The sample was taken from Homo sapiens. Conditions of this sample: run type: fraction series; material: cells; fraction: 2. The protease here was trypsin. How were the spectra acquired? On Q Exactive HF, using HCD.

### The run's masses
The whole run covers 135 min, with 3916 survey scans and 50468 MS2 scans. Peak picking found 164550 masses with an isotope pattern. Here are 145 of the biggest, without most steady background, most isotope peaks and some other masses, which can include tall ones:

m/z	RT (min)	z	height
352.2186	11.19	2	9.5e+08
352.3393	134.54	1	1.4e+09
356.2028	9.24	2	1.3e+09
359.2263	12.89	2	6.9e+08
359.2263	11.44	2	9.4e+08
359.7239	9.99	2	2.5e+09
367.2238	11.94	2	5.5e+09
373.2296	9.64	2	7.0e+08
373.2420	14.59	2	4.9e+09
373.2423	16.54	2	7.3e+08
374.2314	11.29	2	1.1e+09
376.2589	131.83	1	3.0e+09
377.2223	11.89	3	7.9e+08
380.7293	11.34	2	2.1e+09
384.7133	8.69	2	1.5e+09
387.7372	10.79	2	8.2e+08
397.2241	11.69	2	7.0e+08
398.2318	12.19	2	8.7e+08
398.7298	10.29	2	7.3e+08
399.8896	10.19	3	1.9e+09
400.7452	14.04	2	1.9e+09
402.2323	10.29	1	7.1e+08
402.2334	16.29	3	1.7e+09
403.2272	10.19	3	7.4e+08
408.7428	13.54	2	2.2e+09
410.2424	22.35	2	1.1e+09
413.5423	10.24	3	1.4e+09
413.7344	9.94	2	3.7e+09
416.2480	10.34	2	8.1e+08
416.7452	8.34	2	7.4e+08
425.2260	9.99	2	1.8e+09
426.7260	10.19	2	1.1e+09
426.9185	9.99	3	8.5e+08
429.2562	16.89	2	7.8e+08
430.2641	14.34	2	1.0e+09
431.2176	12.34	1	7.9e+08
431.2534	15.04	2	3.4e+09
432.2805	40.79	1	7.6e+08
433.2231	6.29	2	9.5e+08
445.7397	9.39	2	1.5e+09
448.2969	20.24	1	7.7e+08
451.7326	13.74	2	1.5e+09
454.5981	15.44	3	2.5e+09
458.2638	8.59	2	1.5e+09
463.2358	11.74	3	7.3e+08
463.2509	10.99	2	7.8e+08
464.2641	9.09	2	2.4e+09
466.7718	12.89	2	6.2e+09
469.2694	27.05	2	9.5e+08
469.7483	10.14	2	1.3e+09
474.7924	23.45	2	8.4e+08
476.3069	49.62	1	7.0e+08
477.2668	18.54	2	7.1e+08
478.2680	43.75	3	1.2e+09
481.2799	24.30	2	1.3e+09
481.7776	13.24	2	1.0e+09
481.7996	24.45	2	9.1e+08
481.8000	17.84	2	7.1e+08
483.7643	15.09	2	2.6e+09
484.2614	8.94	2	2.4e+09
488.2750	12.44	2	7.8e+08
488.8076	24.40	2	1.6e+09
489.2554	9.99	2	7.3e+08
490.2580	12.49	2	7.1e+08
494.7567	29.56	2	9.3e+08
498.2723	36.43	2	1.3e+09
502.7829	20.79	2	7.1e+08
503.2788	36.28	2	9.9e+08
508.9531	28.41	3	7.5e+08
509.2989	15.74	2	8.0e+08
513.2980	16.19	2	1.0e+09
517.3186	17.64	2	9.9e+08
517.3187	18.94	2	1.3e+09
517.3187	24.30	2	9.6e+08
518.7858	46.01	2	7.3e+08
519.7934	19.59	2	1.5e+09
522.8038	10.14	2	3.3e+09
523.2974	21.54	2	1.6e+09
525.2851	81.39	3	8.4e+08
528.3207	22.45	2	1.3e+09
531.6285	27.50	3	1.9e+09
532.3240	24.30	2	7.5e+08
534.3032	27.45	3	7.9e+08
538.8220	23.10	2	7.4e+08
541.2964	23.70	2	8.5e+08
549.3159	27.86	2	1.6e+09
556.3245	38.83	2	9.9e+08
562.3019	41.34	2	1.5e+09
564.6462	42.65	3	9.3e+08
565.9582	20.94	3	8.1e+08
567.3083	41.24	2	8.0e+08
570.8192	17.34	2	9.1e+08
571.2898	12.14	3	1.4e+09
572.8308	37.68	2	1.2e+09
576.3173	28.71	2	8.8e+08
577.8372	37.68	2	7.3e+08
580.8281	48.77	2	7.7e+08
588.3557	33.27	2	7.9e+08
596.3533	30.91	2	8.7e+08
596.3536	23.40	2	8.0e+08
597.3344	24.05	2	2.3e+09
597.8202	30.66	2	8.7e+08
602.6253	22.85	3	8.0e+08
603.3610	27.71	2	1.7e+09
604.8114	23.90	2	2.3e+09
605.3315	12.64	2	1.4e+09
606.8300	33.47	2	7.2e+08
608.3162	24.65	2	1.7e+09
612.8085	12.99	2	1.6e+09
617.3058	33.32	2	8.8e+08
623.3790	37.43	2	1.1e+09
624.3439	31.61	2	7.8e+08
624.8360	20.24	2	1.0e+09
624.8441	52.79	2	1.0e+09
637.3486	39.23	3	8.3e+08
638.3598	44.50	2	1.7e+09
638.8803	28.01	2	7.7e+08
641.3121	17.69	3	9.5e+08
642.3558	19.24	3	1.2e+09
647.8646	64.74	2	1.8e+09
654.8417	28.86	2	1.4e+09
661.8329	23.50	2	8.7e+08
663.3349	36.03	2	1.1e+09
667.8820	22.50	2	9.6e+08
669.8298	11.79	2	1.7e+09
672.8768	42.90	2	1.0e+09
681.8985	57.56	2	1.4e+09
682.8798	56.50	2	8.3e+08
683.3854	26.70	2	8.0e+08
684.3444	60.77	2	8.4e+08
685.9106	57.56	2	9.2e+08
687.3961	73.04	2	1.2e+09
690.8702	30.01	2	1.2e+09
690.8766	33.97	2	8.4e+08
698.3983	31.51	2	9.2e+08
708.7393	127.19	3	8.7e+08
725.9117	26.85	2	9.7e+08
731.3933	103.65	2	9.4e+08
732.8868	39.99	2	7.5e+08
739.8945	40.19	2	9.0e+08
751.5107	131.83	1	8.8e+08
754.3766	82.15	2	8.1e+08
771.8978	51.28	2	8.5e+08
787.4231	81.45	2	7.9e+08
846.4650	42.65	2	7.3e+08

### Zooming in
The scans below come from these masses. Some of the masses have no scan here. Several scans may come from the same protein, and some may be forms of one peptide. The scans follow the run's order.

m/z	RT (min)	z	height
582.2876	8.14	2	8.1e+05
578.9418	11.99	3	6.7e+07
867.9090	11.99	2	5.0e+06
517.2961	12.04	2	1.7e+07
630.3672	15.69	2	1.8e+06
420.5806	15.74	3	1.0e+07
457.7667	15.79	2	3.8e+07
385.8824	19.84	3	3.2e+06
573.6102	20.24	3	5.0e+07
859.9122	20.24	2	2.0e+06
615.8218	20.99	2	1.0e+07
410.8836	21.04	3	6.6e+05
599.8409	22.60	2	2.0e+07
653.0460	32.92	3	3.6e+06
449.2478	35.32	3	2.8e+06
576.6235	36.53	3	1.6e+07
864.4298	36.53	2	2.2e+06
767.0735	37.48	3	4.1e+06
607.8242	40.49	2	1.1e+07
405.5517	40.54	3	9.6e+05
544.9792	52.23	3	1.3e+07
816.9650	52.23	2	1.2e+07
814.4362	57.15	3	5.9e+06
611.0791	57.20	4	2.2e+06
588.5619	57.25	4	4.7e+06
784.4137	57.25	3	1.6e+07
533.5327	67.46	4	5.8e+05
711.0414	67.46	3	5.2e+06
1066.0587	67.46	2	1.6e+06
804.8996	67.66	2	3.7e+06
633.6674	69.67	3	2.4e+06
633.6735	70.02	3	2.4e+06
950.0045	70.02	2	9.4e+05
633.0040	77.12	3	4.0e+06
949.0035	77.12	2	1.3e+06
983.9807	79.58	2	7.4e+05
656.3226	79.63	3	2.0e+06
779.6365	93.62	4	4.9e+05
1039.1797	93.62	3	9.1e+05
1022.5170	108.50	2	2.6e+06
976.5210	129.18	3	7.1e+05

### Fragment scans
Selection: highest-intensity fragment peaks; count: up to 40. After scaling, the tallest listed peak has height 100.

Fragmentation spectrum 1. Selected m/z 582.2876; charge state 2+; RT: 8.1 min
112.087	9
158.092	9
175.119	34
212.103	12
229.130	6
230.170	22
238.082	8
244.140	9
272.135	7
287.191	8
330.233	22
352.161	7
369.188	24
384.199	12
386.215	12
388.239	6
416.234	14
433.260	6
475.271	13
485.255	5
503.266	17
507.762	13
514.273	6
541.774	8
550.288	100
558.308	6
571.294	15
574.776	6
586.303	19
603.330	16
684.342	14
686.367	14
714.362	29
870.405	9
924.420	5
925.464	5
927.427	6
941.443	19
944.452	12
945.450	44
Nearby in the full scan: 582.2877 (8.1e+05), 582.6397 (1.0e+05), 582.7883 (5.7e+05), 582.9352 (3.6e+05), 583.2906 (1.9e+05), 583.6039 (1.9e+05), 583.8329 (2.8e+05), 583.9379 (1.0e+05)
First choice: [TMT6plex]-GESM[Oxidation]QPNR (99%)
Source protein: Eukaryotic translation initiation factor 3 subunit G (EIF3G, O75821)
Matched peaks:
175.12 → y1
386.22 → y3
514.27 → y4
287.19 → b1
416.23 → b2
503.27 → b3
158.09 → y1-17
272.14 → y2-17
369.19 → y3-17
684.34 → y6-64
485.26 → b3-18
586.30 → b4-64
714.36 → b5-64
388.24 → a2
475.27 → a3
550.29 → prec-64^2+
112.09 → Imm-R-17
230.17 → tag ion

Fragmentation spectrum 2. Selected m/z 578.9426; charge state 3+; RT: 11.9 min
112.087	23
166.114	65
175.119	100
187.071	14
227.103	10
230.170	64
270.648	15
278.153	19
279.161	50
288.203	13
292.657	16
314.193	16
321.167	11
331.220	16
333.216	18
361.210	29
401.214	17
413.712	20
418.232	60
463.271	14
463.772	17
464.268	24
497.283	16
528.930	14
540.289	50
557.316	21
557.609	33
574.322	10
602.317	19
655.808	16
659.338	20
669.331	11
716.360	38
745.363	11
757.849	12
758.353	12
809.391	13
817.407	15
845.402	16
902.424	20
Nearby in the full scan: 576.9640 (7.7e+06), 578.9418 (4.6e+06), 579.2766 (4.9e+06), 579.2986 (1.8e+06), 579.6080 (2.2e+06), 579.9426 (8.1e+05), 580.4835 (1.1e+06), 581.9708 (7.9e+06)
First choice: [TMT6plex]-MGPSGGEGM[Oxidation]EPERR (99%)
Source protein: LIM and SH3 domain protein 1 (LASP1, Q14847)
Matched peaks:
175.12 → y1
331.22 → y2
166.11 → y2^2+
557.32 → y4
279.16 → y4^2+
361.21 → b1
418.23 → b2
602.32 → b4
659.34 → b5
716.36 → b6
845.40 → b7
902.42 → b8
314.19 → y2-17
540.29 → y4-17
270.65 → y4-17^2+
669.33 → y5-17
333.22 → a1
574.32 → a4
817.41 → a7
557.61 → prec-64^3+
187.07 → int GE
227.10 → int EP
112.09 → Imm-R-17
230.17 → tag ion

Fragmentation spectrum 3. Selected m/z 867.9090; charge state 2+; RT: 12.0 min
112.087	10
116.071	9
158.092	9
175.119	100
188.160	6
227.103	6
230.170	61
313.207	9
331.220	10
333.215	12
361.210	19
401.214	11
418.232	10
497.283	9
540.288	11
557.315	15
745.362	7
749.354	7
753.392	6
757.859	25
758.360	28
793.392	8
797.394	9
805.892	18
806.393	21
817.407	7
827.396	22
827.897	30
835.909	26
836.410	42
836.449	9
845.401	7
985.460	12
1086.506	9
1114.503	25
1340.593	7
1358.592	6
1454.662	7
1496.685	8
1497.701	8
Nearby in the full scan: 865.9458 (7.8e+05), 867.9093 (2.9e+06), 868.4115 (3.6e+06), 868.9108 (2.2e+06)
The same neutral mass as scan 2, at another charge and at about the same time. Recurring here: scan 2's b1, b2, b7, y1, y2 and y4.
First choice: [TMT6plex]-MGPSGGEGM[Oxidation]EPERR (90%)
Source protein: LIM and SH3 domain protein 1 (LASP1, Q14847)
Matched peaks:
175.12 → y1
331.22 → y2
557.32 → y4
361.21 → b1
418.23 → b2
845.40 → b7
158.09 → y1-17
313.21 → y2-18
540.29 → y4-17
827.40 → b7-18
985.46 → b9-64
1114.50 → b10-64
1340.59 → b12-64
333.22 → a1
817.41 → a7
835.91 → prec-64^2+
112.09 → Imm-R-17
230.17 → tag ion
836.41 → prec-64^2+ iso1

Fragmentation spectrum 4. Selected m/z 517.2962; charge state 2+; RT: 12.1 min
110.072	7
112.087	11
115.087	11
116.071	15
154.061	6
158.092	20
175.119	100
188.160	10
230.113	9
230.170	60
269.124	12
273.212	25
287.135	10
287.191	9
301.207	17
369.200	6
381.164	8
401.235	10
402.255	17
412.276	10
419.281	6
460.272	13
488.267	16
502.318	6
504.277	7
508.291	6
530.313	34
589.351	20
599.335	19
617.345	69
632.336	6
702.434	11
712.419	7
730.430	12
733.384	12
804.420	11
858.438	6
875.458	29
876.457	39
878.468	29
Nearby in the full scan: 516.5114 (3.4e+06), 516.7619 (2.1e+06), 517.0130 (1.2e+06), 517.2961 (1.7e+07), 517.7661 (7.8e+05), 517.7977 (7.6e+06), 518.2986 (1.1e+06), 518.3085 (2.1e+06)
First choice: [TMT6plex]-ATQSIER (99%)
Source protein: Vesicle transport through interaction with t-SNAREs homolog 1B (VTI1B, Q9UEU0)
Matched peaks:
175.12 → y1
504.28 → y4
632.34 → y5
733.38 → y6
301.21 → b1
402.26 → b2
530.31 → b3
617.35 → b4
730.43 → b5
158.09 → y1-17
287.14 → y2-17
599.34 → b4-18
712.42 → b5-18
273.21 → a1
502.32 → a3
589.35 → a4
702.43 → a5
508.29 → prec-18^2+
230.11 → int TQ
112.09 → Imm-R-17
230.17 → tag ion

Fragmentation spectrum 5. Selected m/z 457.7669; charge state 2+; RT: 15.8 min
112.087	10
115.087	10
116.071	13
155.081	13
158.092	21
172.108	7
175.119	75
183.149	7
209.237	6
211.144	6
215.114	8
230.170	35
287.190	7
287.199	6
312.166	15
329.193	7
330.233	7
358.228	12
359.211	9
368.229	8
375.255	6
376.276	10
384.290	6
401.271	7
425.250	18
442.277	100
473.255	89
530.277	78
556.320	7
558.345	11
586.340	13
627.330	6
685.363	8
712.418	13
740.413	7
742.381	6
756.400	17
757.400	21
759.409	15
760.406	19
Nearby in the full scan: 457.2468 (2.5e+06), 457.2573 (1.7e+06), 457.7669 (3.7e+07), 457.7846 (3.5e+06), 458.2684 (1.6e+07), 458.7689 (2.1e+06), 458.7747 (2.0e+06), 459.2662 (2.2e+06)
First choice: [TMT6plex]-GADGPLR (99%)
Source protein: Choline dehydrogenase, mitochondrial (CHDH, Q8NE62)
Matched peaks:
175.12 → y1
442.28 → y4
287.19 → b1
358.23 → b2
473.26 → b3
530.28 → b4
627.33 → b5
740.41 → b6
158.09 → y1-17
368.23 → y3-17
425.25 → y4-17
330.23 → a2
712.42 → a6
155.08 → int GP
183.15 → int PL-28
211.14 → int PL
112.09 → Imm-R-17
230.17 → tag ion

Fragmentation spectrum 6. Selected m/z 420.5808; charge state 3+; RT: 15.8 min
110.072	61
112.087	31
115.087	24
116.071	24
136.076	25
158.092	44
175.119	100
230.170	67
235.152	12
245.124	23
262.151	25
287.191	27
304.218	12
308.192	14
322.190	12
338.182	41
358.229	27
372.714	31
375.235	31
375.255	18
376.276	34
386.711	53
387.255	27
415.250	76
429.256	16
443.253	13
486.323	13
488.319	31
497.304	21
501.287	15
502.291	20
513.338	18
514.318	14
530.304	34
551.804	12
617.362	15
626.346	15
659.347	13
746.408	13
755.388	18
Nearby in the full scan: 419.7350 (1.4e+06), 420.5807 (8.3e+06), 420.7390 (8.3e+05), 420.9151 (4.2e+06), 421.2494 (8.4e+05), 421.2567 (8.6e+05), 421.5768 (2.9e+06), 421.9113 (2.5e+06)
First choice: [TMT6plex]-QREELLSR (99%)
Source protein: Golgi SNAP receptor complex member 2 (GOSR2, O14653)
Matched peaks:
175.12 → y1
262.15 → y2
375.24 → y3
488.32 → y4
617.36 → y5
746.41 → y6
358.23 → b1
322.19 → b3^2+
386.71 → b4^2+
443.25 → b5^2+
158.09 → y1-17
245.12 → y2-17
497.30 → b2-17
626.35 → b3-17
755.39 → b4-17
112.09 → Imm-R-17
230.17 → tag ion

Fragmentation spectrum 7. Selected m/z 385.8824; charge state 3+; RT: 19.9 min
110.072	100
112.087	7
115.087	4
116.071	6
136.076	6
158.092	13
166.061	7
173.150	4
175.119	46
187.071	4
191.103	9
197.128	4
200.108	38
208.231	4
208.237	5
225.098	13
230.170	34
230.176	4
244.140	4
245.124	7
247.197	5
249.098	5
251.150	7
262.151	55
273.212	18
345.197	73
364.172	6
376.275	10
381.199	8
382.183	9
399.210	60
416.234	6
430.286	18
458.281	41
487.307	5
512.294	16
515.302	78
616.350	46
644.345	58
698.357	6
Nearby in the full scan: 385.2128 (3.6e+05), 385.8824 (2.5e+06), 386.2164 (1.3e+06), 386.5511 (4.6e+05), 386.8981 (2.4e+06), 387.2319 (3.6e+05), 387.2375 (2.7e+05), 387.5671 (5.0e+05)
First choice: [TMT6plex]-DLGEIHSR (99%)
Source protein: Biogenesis of lysosome-related organelles complex 1 subunit 5 (BLOC1S5, Q8TDH9)
Matched peaks:
175.12 → y1
262.15 → y2
399.21 → y3
200.11 → y3^2+
512.29 → y4
698.36 → y6
345.20 → b1
458.28 → b2
515.30 → b3
644.35 → b4
158.09 → y1-17
244.14 → y2-18
245.12 → y2-17
381.20 → y3-18
382.18 → y3-17
191.10 → y3-18^2+
430.29 → a2
487.31 → a3
616.35 → a4
187.07 → int GE
225.10 → int HS
251.15 → int IH
110.07 → Imm-H
112.09 → Imm-R-17
230.17 → tag ion

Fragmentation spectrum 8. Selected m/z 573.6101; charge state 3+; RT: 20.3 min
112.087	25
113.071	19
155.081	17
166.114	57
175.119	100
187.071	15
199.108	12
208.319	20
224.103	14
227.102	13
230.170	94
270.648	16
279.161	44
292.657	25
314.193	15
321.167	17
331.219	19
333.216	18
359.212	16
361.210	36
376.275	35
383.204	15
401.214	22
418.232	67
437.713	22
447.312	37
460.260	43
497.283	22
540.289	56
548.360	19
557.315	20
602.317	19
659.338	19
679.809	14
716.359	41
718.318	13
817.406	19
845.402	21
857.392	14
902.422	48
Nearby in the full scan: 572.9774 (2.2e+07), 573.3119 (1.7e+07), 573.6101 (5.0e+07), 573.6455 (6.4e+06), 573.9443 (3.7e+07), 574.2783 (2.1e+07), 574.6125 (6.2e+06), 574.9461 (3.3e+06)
Compared with scan 3, the neutral mass is about 15.99 Da lighter. The peaks in common include that scan's b1, b2, b7, y1, y2 and y4.
First choice: [TMT6plex]-MGPSGGEGMEPERR (99%)
Source protein: LIM and SH3 domain protein 1 (LASP1, Q14847)
Matched peaks:
175.12 → y1
331.22 → y2
166.11 → y2^2+
460.26 → y3
557.32 → y4
279.16 → y4^2+
437.71 → y7^2+
679.81 → y13^2+
361.21 → b1
418.23 → b2
602.32 → b4
659.34 → b5
716.36 → b6
845.40 → b7
902.42 → b8
314.19 → y2-17
540.29 → y4-17
270.65 → y4-17^2+
857.39 → y7-17
333.22 → a1
817.41 → a7
155.08 → int GP
187.07 → int GE
199.11 → int EP-28
227.10 → int EP
383.20 → int PER
112.09 → Imm-R-17
230.17 → tag ion

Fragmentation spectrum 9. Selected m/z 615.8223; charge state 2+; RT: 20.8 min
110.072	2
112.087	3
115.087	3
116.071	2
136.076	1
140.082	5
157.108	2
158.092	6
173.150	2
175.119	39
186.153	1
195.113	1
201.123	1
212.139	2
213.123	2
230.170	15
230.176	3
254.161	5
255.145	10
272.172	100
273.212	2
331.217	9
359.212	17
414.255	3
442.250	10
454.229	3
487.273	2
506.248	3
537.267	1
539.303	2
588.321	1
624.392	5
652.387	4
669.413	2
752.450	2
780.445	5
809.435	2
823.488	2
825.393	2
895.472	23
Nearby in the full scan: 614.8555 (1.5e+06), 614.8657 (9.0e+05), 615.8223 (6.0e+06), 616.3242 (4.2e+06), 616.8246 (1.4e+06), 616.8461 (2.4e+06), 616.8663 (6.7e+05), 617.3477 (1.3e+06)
First choice: [TMT6plex]-EM[Oxidation]PLQDPR (99%)
Source protein: Ubiquinol-cytochrome-c reductase complex assembly factor 3 (UQCC3, Q6UW78)
Matched peaks:
175.12 → y1
272.17 → y2
359.21 → b1
506.25 → b2
157.11 → y1-18
158.09 → y1-17
254.16 → y2-18
255.15 → y2-17
442.25 → b2-64
539.30 → b3-64
652.39 → b4-64
780.45 → b5-64
895.47 → b6-64
331.22 → a1
454.23 → int PLQD
112.09 → Imm-R-17
230.17 → tag ion

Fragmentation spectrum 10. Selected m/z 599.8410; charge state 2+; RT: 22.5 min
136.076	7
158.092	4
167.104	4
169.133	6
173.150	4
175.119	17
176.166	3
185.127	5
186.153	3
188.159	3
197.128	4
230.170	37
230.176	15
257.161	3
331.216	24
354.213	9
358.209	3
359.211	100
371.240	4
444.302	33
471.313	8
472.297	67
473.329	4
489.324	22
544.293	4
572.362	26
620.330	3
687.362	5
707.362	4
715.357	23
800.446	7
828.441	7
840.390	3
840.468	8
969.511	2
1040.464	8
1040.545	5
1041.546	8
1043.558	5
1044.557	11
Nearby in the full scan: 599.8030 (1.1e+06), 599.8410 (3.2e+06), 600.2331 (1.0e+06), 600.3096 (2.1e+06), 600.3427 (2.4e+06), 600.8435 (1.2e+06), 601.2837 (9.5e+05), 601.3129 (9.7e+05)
First choice: [TMT6plex]-EGQGNLPVR (99%)
Source protein: NEDD8-activating enzyme E1 regulatory subunit (NAE1, Q13564)
Matched peaks:
175.12 → y1
371.24 → y3
840.47 → y8
359.21 → b1
544.29 → b3
715.36 → b5
828.44 → b6
158.09 → y1-17
257.16 → y2-17
354.21 → y3-17
331.22 → a1
687.36 → a5
800.45 → a6
230.17 → tag ion

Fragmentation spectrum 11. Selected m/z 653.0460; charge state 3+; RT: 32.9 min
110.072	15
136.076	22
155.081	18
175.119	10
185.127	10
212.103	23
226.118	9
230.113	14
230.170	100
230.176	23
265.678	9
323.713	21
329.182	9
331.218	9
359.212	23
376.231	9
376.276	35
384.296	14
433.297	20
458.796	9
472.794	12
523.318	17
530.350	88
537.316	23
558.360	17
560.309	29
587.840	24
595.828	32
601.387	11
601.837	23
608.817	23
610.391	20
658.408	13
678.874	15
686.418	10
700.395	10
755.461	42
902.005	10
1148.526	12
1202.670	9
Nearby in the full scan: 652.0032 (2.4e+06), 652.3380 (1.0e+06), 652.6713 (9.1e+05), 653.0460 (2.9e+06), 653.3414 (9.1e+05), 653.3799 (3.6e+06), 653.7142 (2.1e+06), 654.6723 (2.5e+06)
First choice: [TMT6plex]-EVK[TMT6plex]EEEPGAPGK[TMT6plex] (99%)
Source protein: DNA ligase 1 (LIG1, P18858)
Matched peaks:
376.28 → y1
433.30 → y2
530.35 → y3
265.68 → y3^2+
601.39 → y4
658.41 → y5
755.46 → y6
359.21 → b1
472.79 → b4^2+
537.32 → b5^2+
1202.67 → b6
601.84 → b6^2+
678.87 → b8^2+
331.22 → a1
226.12 → int PGA
230.17 → tag ion

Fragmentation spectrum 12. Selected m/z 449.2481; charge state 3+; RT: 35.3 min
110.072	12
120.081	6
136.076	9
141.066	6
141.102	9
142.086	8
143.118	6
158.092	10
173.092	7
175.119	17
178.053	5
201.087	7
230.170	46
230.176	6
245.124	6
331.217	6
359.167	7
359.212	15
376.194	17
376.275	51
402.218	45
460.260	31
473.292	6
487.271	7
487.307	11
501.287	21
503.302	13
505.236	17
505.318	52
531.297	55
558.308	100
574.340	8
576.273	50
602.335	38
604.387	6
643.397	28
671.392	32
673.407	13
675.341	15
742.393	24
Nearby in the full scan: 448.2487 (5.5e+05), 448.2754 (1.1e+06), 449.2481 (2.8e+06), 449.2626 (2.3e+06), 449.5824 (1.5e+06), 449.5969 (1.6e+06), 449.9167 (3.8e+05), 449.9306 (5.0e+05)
First choice: [TMT6plex]-GDVGLVAENSR (99%)
Source protein: DNA ligase 1 (LIG1, P18858)
Matched peaks:
175.12 → y1
376.19 → y3
505.24 → y4
576.27 → y5
675.34 → y6
402.22 → b2
501.29 → b3
558.31 → b4
671.39 → b5
158.09 → y1-17
245.12 → y2-17
359.17 → y3-17
473.29 → a3
643.40 → a5
173.09 → int AE-28
201.09 → int AE
230.17 → tag ion

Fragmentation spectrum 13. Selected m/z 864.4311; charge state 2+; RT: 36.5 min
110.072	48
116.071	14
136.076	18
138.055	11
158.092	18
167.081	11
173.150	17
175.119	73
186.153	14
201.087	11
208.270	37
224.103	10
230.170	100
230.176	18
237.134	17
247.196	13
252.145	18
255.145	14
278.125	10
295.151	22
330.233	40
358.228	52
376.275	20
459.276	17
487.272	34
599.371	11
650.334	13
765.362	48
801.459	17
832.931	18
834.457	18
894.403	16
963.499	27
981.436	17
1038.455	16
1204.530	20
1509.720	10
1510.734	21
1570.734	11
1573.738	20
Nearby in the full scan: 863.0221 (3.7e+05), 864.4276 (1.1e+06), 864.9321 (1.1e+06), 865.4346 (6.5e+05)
First choice: [TMT6plex]-QTETEM[Oxidation]LYGSAPR (90%)
Source protein: Protein regulator of cytokinesis 1 (PRC1, O43663)
Matched peaks:
175.12 → y1
358.23 → b1
459.28 → b2
158.09 → y1-17
255.15 → y2-17
330.23 → a1
136.08 → Imm-Y
230.17 → tag ion

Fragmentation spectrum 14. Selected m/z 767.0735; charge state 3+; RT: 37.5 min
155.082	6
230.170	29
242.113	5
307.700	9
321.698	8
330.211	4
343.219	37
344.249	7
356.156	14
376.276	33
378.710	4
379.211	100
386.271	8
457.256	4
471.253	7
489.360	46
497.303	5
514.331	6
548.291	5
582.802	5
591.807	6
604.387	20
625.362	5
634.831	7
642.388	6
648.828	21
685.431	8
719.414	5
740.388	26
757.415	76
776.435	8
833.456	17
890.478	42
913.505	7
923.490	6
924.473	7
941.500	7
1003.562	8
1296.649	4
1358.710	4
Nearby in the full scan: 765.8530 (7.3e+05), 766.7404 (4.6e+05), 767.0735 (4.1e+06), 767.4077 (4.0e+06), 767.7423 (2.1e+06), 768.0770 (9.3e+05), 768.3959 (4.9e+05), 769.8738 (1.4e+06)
First choice: [TMT6plex]-RQQDPSPGSNLGGGDDLK[TMT6plex] (99%)
Source protein: Isoform 2 of Core-binding factor subunit beta (CBFB, Q13951-2)
Matched peaks:
376.28 → y1
489.36 → y2
604.39 → y3
719.41 → y4
776.44 → y5
833.46 → y6
890.48 → y7
1003.56 → y8
1358.71 → y12
386.27 → b1
514.33 → b2
642.39 → b3
321.70 → b3^2+
757.42 → b4
379.21 → b4^2+
941.50 → b6
471.25 → b6^2+
548.29 → b8^2+
591.81 → b9^2+
1296.65 → b10
648.83 → b10^2+
497.30 → b2-17
625.36 → b3-17
740.39 → b4-17
923.49 → b6-18
924.47 → b6-17
582.80 → b9-18^2+
913.51 → a6
155.08 → int PG
242.11 → int SPG
356.16 → int PGSN
230.17 → tag ion

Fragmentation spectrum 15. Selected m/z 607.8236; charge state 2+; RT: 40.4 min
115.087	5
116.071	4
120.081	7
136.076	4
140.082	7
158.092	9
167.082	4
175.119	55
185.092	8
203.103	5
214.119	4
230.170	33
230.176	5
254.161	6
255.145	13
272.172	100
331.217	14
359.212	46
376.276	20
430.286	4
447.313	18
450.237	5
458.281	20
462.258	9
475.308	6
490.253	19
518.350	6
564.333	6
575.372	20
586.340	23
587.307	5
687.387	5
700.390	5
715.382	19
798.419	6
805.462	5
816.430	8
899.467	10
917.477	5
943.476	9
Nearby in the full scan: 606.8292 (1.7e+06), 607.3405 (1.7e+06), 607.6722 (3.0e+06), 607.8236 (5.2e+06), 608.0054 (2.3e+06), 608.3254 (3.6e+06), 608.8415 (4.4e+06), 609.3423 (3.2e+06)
Against scan 9, the neutral mass is about 16.00 Da lighter. Shared peaks include that scan's b1, y1 and y2. Shifted by that mass: that scan's b2 to 490.25.
First choice: [TMT6plex]-EMPLQDPR (99%)
Source protein: Ubiquinol-cytochrome-c reductase complex assembly factor 3 (UQCC3, Q6UW78)
Matched peaks:
175.12 → y1
272.17 → y2
359.21 → b1
490.25 → b2
587.31 → b3
700.39 → b4
943.48 → b6
158.09 → y1-17
254.16 → y2-18
255.15 → y2-17
331.22 → a1
462.26 → a2
230.17 → tag ion

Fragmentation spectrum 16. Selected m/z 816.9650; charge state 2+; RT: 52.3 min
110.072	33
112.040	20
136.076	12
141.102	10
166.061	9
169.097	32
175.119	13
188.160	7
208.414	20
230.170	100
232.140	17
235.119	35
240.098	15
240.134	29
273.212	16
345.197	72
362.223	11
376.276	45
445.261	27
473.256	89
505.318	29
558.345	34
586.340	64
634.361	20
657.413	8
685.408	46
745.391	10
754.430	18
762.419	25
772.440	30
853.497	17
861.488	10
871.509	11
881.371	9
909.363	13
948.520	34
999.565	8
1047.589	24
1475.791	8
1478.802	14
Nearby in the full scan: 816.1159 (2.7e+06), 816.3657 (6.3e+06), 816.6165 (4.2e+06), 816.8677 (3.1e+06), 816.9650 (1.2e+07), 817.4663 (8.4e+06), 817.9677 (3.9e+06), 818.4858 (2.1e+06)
First choice: [TMT6plex]-DQIVSVQEEK[TMT6plex] (99%)
Source protein: Shootin-1 (SHTN1, A0MZ66)
Matched peaks:
376.28 → y1
505.32 → y2
634.36 → y3
762.42 → y4
861.49 → y5
948.52 → y6
1047.59 → y7
345.20 → b1
473.26 → b2
586.34 → b3
685.41 → b4
772.44 → b5
871.51 → b6
999.57 → b7
745.39 → y4-17
754.43 → b5-18
853.50 → b6-18
445.26 → a2
558.35 → a3
657.41 → a4
230.17 → tag ion

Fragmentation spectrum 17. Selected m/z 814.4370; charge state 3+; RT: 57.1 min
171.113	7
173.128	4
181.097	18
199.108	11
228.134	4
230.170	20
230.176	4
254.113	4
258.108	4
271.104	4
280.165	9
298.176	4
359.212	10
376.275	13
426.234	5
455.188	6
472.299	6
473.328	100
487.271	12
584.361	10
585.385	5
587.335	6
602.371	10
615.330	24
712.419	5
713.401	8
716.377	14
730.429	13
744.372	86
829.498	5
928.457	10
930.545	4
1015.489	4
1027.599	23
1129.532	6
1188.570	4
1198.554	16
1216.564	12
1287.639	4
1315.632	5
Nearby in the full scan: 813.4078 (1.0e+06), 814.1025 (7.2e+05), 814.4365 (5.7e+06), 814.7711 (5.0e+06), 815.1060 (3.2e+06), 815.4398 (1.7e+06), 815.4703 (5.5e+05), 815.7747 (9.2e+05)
First choice: [TMT6plex]-EQQEPSSGGSVVPTVQEPK[TMT6plex] (99%)
Source protein: Protein disulfide-isomerase TMX3 (TMX3, Q96JJ7)
Matched peaks:
376.28 → y1
473.33 → y2
602.37 → y3
730.43 → y4
829.50 → y5
930.55 → y6
1027.60 → y7
359.21 → b1
487.27 → b2
615.33 → b3
744.37 → b4
928.46 → b6
1015.49 → b7
1129.53 → b9
1216.56 → b10
1315.63 → b11
584.36 → y3-18
712.42 → y4-18
713.40 → y4-17
1198.55 → b10-18
587.34 → a3
716.38 → a4
1188.57 → a10
1287.64 → a11
171.11 → int PT-28
181.10 → int PT-18
199.11 → int PT
228.13 → int VQ
258.11 → int QE
280.17 → int VPT-18
298.18 → int VPT
426.23 → int PTVQ
230.17 → tag ion

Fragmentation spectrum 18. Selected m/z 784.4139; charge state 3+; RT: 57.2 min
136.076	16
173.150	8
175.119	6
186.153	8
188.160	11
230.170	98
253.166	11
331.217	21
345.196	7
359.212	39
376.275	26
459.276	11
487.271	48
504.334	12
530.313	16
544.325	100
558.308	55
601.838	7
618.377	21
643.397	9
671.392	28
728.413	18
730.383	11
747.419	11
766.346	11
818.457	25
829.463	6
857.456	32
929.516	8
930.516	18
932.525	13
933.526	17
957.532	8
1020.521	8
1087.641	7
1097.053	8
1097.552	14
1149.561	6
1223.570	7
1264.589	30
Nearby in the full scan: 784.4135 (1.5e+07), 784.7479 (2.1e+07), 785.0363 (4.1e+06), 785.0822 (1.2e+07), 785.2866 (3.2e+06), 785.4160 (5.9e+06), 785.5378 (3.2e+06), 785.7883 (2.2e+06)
First choice: [TMT6plex]-EQAIGEYEDLRAENQK[TMT6plex] (99%)
Source protein: Shootin-1 (SHTN1, A0MZ66)
Matched peaks:
376.28 → y1
504.33 → y2
618.38 → y3
747.42 → y4
818.46 → y5
1087.64 → y7
544.33 → y7^2+
601.84 → y8^2+
359.21 → b1
487.27 → b2
558.31 → b3
671.39 → b4
728.41 → b5
857.46 → b6
1020.52 → b7
1149.56 → b8
1264.59 → b9
957.53 → y6-17
331.22 → a1
459.28 → a2
530.31 → a3
643.40 → a4
829.46 → a6
136.08 → Imm-Y
230.17 → tag ion

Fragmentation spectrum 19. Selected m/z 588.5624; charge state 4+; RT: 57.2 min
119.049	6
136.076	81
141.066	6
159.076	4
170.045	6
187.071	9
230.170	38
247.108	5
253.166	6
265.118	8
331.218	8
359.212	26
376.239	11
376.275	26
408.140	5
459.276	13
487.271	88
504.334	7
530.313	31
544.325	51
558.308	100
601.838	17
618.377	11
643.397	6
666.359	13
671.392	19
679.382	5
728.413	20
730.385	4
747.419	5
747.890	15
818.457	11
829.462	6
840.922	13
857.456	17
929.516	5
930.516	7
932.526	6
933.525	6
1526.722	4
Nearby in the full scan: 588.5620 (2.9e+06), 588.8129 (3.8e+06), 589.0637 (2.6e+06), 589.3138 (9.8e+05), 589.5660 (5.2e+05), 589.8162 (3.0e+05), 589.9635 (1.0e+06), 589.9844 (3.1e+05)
Same neutral mass as scan 18, in a different charge state and at about the same time. Recurring here: scan 18's b6, y1, y2, y3, y4, y5, y7^2+ and y8^2+.
First choice: [TMT6plex]-EQAIGEYEDLRAENQK[TMT6plex] (99%)
Source protein: Shootin-1 (SHTN1, A0MZ66)
Matched peaks:
376.28 → y1
504.33 → y2
618.38 → y3
747.42 → y4
818.46 → y5
544.33 → y7^2+
601.84 → y8^2+
666.36 → y9^2+
747.89 → y10^2+
840.92 → y12^2+
359.21 → b1
487.27 → b2
558.31 → b3
671.39 → b4
728.41 → b5
857.46 → b6
331.22 → a1
459.28 → a2
530.31 → a3
643.40 → a4
829.46 → a6
159.08 → int GE-28
187.07 → int GE
408.14 → int YED
136.08 → Imm-Y
230.17 → tag ion

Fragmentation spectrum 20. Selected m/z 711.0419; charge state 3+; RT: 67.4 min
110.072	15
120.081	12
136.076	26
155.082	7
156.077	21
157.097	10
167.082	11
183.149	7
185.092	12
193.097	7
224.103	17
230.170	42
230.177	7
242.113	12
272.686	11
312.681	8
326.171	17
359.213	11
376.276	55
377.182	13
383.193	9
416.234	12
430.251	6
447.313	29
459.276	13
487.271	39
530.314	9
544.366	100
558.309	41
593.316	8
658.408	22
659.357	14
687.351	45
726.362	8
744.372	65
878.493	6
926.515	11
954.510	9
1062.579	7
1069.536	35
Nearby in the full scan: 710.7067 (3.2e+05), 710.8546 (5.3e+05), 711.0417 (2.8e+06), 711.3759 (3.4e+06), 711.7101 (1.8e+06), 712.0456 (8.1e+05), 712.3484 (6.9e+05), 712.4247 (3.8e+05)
First choice: [TMT6plex]-EGAAEGPLDPSGYNPAK[TMT6plex] (99%)
Source protein: DNA ligase 1 (LIG1, P18858)
Matched peaks:
376.28 → y1
447.31 → y2
544.37 → y3
272.69 → y3^2+
658.41 → y4
878.49 → y6
1062.58 → y8
359.21 → b1
416.23 → b2
487.27 → b3
558.31 → b4
687.35 → b5
744.37 → b6
954.51 → b8
1069.54 → b9
726.36 → b6-18
459.28 → a3
530.31 → a4
659.36 → a5
926.52 → a8
155.08 → int GP
157.10 → int PS-28
167.08 → int PS-18
185.09 → int PS
224.10 → int PSG-18
242.11 → int PSG
326.17 → int PLD
383.19 → int GPLD
136.08 → Imm-Y
230.17 → tag ion

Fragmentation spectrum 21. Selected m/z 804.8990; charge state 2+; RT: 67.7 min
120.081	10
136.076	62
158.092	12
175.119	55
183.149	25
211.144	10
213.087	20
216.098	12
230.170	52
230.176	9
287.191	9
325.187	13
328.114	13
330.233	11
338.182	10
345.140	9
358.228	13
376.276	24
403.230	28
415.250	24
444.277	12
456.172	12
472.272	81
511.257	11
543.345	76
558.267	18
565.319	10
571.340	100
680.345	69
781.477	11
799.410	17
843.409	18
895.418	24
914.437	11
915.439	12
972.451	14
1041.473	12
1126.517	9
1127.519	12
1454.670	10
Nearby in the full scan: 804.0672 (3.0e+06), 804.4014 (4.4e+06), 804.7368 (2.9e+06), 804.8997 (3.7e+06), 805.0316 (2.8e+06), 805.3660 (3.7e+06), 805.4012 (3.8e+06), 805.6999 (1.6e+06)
First choice: [TMT6plex]-QTFC[Carbamidomethyl]EVPDLDR (99%)
Source protein: DNA ligase 1 (LIG1, P18858)
Matched peaks:
175.12 → y1
403.23 → y3
358.23 → b1
895.42 → b5
158.09 → y1-17
330.23 → a1
120.08 → Imm-F
230.17 → tag ion

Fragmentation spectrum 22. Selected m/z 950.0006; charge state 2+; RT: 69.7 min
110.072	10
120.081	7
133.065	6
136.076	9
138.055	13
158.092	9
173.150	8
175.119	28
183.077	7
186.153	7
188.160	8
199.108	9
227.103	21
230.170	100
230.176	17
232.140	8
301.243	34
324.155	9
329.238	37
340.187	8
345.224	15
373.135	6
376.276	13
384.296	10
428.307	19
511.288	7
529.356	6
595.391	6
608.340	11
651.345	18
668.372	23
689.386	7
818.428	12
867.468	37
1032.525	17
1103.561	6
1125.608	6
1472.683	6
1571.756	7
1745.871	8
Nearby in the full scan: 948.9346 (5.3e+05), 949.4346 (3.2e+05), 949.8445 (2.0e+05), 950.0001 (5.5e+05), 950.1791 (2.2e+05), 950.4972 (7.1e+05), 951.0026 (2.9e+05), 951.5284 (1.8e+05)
First choice: [TMT6plex]-VVTC[Carbamidomethyl]EVDAQPPELGR (99%)
Source protein: Catechol O-methyltransferase domain-containing protein 1 (COMTD1, Q86VU5)
Matched peaks:
175.12 → y1
232.14 → y2
345.22 → y3
668.37 → y6
867.47 → y8
329.24 → b1
428.31 → b2
529.36 → b3
689.39 → b4
818.43 → b5
1032.53 → b7
1103.56 → b8
158.09 → y1-17
651.35 → y6-17
301.24 → a1
199.11 → int PE-28
227.10 → int PE
324.16 → int PPE
340.19 → int PEL
230.17 → tag ion

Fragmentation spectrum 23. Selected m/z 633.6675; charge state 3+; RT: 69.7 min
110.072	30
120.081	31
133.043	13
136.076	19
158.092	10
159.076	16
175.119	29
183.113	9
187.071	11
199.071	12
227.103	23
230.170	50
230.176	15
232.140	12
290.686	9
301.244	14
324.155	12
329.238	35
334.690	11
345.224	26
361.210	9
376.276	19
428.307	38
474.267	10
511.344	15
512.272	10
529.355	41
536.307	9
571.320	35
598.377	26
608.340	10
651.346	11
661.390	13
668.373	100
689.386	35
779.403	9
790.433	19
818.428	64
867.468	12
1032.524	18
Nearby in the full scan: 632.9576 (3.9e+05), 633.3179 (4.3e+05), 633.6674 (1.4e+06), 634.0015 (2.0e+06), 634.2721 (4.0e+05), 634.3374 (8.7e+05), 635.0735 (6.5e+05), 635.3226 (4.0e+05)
Same neutral mass as scan 22, at another charge and at about the same time. The peaks in common include that scan's b4, b5, b7, y1, y2, y3, y6 and y8.
First choice: [TMT6plex]-VVTC[Carbamidomethyl]EVDAQPPELGR (99%)
Source protein: Catechol O-methyltransferase domain-containing protein 1 (COMTD1, Q86VU5)
Matched peaks:
175.12 → y1
232.14 → y2
345.22 → y3
474.27 → y4
571.32 → y5
668.37 → y6
334.69 → y6^2+
867.47 → y8
329.24 → b1
428.31 → b2
529.36 → b3
689.39 → b4
818.43 → b5
1032.52 → b7
158.09 → y1-17
651.35 → y6-17
779.40 → y7-17
511.34 → b3-18
301.24 → a1
661.39 → a4
790.43 → a5
159.08 → int DA-28
187.07 → int DA
227.10 → int PE
324.16 → int PPE
133.04 → Imm-C(cam)
230.17 → tag ion

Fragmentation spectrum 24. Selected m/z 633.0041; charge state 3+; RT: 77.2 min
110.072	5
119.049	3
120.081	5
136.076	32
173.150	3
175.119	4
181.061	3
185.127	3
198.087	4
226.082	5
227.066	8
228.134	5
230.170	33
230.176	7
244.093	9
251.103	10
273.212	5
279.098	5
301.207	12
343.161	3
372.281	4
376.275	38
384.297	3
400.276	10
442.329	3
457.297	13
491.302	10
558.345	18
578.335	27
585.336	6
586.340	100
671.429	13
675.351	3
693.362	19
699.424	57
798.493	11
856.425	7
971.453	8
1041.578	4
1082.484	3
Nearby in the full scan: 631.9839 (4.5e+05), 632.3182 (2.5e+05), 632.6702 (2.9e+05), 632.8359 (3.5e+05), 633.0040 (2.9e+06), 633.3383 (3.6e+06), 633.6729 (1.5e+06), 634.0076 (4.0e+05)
First choice: [TMT6plex]-AVGEIVQDYDSDK[TMT6plex] (99%)
Source protein: Copine-8 (CPNE8, Q86YQ8)
Matched peaks:
376.28 → y1
491.30 → y2
578.34 → y3
693.36 → y4
856.43 → y5
971.45 → y6
301.21 → b1
400.28 → b2
457.30 → b3
586.34 → b4
699.42 → b5
798.49 → b6
1041.58 → b8
675.35 → y4-18
1082.48 → y7-17
273.21 → a1
372.28 → a2
558.35 → a4
671.43 → a5
228.13 → int VQ
244.09 → int QD
251.10 → int DY-28
279.10 → int DY
343.16 → int VQD
136.08 → Imm-Y
230.17 → tag ion

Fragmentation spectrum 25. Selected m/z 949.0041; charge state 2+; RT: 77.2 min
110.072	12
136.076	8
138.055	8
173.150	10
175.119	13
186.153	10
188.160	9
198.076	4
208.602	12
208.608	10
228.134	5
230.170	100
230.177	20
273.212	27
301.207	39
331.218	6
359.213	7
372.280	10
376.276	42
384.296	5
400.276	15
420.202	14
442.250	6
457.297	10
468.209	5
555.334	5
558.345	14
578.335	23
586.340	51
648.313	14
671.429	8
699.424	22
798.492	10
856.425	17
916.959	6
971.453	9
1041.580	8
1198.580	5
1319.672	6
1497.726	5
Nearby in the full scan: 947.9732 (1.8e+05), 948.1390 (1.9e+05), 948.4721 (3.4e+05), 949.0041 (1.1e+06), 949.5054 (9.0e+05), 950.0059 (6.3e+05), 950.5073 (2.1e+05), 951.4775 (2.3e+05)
Same neutral mass as scan 24, at another charge and at about the same time. The peaks in common include scan 24's b4, b5, b6, b8, y1, y3, y5 and y6.
First choice: [TMT6plex]-AVGEIVQDYDSDK[TMT6plex] (99%)
Source protein: Copine-8 (CPNE8, Q86YQ8)
Matched peaks:
376.28 → y1
578.34 → y3
856.43 → y5
971.45 → y6
1198.58 → y8
1497.73 → y11
301.21 → b1
400.28 → b2
457.30 → b3
586.34 → b4
699.42 → b5
798.49 → b6
1041.58 → b8
1319.67 → b10
273.21 → a1
372.28 → a2
558.35 → a4
671.43 → a5
228.13 → int VQ
136.08 → Imm-Y
230.17 → tag ion

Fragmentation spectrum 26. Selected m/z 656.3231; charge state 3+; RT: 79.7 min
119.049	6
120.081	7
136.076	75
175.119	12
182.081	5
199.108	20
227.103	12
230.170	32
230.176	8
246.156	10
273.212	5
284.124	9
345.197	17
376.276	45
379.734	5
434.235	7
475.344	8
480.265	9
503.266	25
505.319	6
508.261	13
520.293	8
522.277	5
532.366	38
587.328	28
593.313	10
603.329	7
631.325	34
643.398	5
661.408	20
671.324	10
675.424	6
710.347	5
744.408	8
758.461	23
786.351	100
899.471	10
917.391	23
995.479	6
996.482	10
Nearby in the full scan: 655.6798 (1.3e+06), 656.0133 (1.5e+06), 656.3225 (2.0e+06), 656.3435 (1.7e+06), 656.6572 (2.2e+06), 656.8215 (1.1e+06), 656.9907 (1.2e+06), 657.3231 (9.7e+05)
First choice: [TMT6plex]-DYYDMYEPEGVK[TMT6plex] (99%)
Source protein: Chloride anion exchanger (SLC26A3, P40879)
Matched peaks:
376.28 → y1
475.34 → y2
532.37 → y3
661.41 → y4
758.46 → y5
379.73 → y5^2+
345.20 → b1
508.26 → b2
671.32 → b3
786.35 → b4
917.39 → b5
643.40 → y4-18
480.27 → a2
199.11 → int EP-28
227.10 → int EP
284.12 → int PEG
136.08 → Imm-Y
230.17 → tag ion

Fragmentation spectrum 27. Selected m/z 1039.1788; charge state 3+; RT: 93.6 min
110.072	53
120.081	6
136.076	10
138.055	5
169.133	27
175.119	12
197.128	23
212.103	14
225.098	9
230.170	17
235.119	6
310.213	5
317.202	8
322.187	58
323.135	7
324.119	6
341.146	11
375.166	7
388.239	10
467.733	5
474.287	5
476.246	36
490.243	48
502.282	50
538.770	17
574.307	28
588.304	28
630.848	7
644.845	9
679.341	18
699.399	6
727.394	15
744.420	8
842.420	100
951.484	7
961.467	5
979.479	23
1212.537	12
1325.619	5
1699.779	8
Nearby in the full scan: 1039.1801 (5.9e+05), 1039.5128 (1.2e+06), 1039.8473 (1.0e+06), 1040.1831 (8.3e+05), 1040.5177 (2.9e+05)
First choice: [TMT6plex]-SANPQDHPVIQPNYLSTETDIEDFR (99%)
Source protein: Choline dehydrogenase, mitochondrial (CHDH, Q8NE62)
Matched peaks:
175.12 → y1
322.19 → y2
679.34 → y5
1212.54 → y10
1325.62 → y11
1699.78 → y14
317.20 → b1
388.24 → b2
502.28 → b3
727.39 → b5
842.42 → b6
979.48 → b7
490.24 → b7^2+
538.77 → b8^2+
588.30 → b9^2+
644.85 → b10^2+
961.47 → b7-18
474.29 → a3
699.40 → a5
951.48 → a7
169.13 → int PV-28
197.13 → int PV
212.10 → int NP
235.12 → int HP
310.21 → int PVI
341.15 → int PQD
375.17 → int PNY
110.07 → Imm-H
120.08 → Imm-F
136.08 → Imm-Y
230.17 → tag ion

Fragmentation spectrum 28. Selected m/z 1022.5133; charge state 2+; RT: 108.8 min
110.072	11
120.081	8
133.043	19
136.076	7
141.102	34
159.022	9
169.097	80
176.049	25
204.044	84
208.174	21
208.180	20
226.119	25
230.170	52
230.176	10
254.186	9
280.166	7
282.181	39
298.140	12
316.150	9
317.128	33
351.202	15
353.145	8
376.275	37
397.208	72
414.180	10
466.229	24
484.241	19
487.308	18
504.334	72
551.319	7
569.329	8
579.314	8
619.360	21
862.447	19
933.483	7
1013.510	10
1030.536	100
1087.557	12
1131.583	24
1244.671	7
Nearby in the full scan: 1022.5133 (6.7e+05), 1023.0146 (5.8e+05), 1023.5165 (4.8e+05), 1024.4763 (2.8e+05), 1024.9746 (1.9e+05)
First choice: none found

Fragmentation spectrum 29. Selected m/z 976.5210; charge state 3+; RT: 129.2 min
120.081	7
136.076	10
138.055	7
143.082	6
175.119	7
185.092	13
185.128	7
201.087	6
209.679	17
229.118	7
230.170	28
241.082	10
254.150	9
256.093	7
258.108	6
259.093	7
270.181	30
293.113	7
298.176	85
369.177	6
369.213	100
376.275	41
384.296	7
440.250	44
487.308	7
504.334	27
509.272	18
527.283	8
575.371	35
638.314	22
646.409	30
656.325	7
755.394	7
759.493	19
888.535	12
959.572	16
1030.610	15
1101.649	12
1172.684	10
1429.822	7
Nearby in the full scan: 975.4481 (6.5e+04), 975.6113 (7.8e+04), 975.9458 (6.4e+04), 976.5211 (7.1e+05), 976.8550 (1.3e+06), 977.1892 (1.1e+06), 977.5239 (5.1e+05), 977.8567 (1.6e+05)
First choice: [Acetyl]-AAIAASEVLVDSAEEGSLAAAAELAAQK[TMT6plex] (99%)
Source protein: Pre-mRNA-splicing factor SYF2 (SYF2, O95926)
Matched peaks:
376.28 → y1
504.33 → y2
575.37 → y3
646.41 → y4
759.49 → y5
888.54 → y6
959.57 → y7
1030.61 → y8
1101.65 → y9
1172.68 → y10
1429.82 → y13
185.09 → b2
298.18 → b3
369.21 → b4
440.25 → b5
527.28 → b6
656.33 → b7
755.39 → b8
487.31 → y2-17
509.27 → b6-18
638.31 → b7-18
270.18 → a3
143.08 → int AA
185.13 → int AI
201.09 → int AE
229.12 → int EV
241.08 → int EE-18
259.09 → int EE
230.17 → tag ion

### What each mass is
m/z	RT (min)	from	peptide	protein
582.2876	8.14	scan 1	[TMT6plex]-GESM[Oxidation]QPNR	EIF3G
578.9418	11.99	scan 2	[TMT6plex]-MGPSGGEGM[Oxidation]EPERR	LASP1
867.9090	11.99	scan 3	[TMT6plex]-MGPSGGEGM[Oxidation]EPERR	LASP1
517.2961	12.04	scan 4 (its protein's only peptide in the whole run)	[TMT6plex]-ATQSIER	VTI1B (rests on one peptide)
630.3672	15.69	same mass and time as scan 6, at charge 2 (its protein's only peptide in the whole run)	[TMT6plex]-QREELLSR	GOSR2 (rests on one peptide)
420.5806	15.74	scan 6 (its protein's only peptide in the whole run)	[TMT6plex]-QREELLSR	GOSR2 (rests on one peptide)
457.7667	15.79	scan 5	[TMT6plex]-GADGPLR	CHDH
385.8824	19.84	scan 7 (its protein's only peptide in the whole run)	[TMT6plex]-DLGEIHSR	BLOC1S5 (rests on one peptide)
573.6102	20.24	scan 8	[TMT6plex]-MGPSGGEGMEPERR	LASP1
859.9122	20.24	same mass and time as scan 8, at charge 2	[TMT6plex]-MGPSGGEGMEPERR	LASP1
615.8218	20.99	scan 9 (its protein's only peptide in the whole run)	[TMT6plex]-EM[Oxidation]PLQDPR	UQCC3 (rests on one peptide)
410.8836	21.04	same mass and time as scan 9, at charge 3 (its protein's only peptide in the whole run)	[TMT6plex]-EM[Oxidation]PLQDPR	UQCC3 (rests on one peptide)
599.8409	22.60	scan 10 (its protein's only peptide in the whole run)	[TMT6plex]-EGQGNLPVR	NAE1 (rests on one peptide)
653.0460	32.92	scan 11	[TMT6plex]-EVK[TMT6plex]EEEPGAPGK[TMT6plex]	LIG1
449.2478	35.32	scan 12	[TMT6plex]-GDVGLVAENSR	LIG1
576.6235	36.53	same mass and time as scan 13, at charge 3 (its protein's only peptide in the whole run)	[TMT6plex]-QTETEM[Oxidation]LYGSAPR	PRC1 (rests on one peptide)
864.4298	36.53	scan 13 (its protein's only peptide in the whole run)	[TMT6plex]-QTETEM[Oxidation]LYGSAPR	PRC1 (rests on one peptide)
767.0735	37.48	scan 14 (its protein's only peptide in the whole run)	[TMT6plex]-RQQDPSPGSNLGGGDDLK[TMT6plex]	CBFB (rests on one peptide)
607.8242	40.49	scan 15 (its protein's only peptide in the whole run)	[TMT6plex]-EMPLQDPR	UQCC3 (rests on one peptide)
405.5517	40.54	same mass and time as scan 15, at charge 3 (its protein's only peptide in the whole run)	[TMT6plex]-EMPLQDPR	UQCC3 (rests on one peptide)
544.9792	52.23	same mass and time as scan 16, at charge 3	[TMT6plex]-DQIVSVQEEK[TMT6plex]	SHTN1
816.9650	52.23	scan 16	[TMT6plex]-DQIVSVQEEK[TMT6plex]	SHTN1
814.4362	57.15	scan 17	[TMT6plex]-EQQEPSSGGSVVPTVQEPK[TMT6plex]	TMX3
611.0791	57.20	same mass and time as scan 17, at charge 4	[TMT6plex]-EQQEPSSGGSVVPTVQEPK[TMT6plex]	TMX3
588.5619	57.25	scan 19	[TMT6plex]-EQAIGEYEDLRAENQK[TMT6plex]	SHTN1
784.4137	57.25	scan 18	[TMT6plex]-EQAIGEYEDLRAENQK[TMT6plex]	SHTN1
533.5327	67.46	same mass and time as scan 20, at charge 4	[TMT6plex]-EGAAEGPLDPSGYNPAK[TMT6plex]	LIG1
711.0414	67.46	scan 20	[TMT6plex]-EGAAEGPLDPSGYNPAK[TMT6plex]	LIG1
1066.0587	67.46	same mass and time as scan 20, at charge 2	[TMT6plex]-EGAAEGPLDPSGYNPAK[TMT6plex]	LIG1
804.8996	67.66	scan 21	[TMT6plex]-QTFC[Carbamidomethyl]EVPDLDR	LIG1
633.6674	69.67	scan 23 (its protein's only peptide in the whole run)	[TMT6plex]-VVTC[Carbamidomethyl]EVDAQPPELGR	COMTD1 (rests on one peptide)
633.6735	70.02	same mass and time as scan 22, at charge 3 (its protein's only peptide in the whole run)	[TMT6plex]-VVTC[Carbamidomethyl]EVDAQPPELGR	COMTD1 (rests on one peptide)
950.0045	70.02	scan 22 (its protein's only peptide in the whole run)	[TMT6plex]-VVTC[Carbamidomethyl]EVDAQPPELGR	COMTD1 (rests on one peptide)
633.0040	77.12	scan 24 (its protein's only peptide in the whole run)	[TMT6plex]-AVGEIVQDYDSDK[TMT6plex]	CPNE8 (rests on one peptide)
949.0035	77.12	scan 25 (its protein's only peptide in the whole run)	[TMT6plex]-AVGEIVQDYDSDK[TMT6plex]	CPNE8 (rests on one peptide)
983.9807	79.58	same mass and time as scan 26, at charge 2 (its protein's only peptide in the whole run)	[TMT6plex]-DYYDMYEPEGVK[TMT6plex]	SLC26A3 (rests on one peptide)
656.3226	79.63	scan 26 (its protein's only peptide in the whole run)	[TMT6plex]-DYYDMYEPEGVK[TMT6plex]	SLC26A3 (rests on one peptide)
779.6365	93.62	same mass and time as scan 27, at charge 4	[TMT6plex]-SANPQDHPVIQPNYLSTETDIEDFR	CHDH
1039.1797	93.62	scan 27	[TMT6plex]-SANPQDHPVIQPNYLSTETDIEDFR	CHDH
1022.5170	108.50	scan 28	not assigned	-
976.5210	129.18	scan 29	[Acetyl]-AAIAASEVLVDSAEEGSLAAAAELAAQK[TMT6plex]	SYF2

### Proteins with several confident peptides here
- Scans 5 and 27: 2 peptides of Choline dehydrogenase, mitochondrial (CHDH, Q8NE62). These scans cover residues 182-188 and 439-463 of its 594 residues.
- Scans 11, 12, 20 and 21: 4 peptides of DNA ligase 1 (LIG1, P18858). These scans cover residues 242-270, 377-387 and 505-515 of its 919 residues.
- Scans 16, 18 and 19: 2 peptides of Shootin-1 (SHTN1, A0MZ66). These scans cover residues 18-33 and 149-158 of its 631 residues.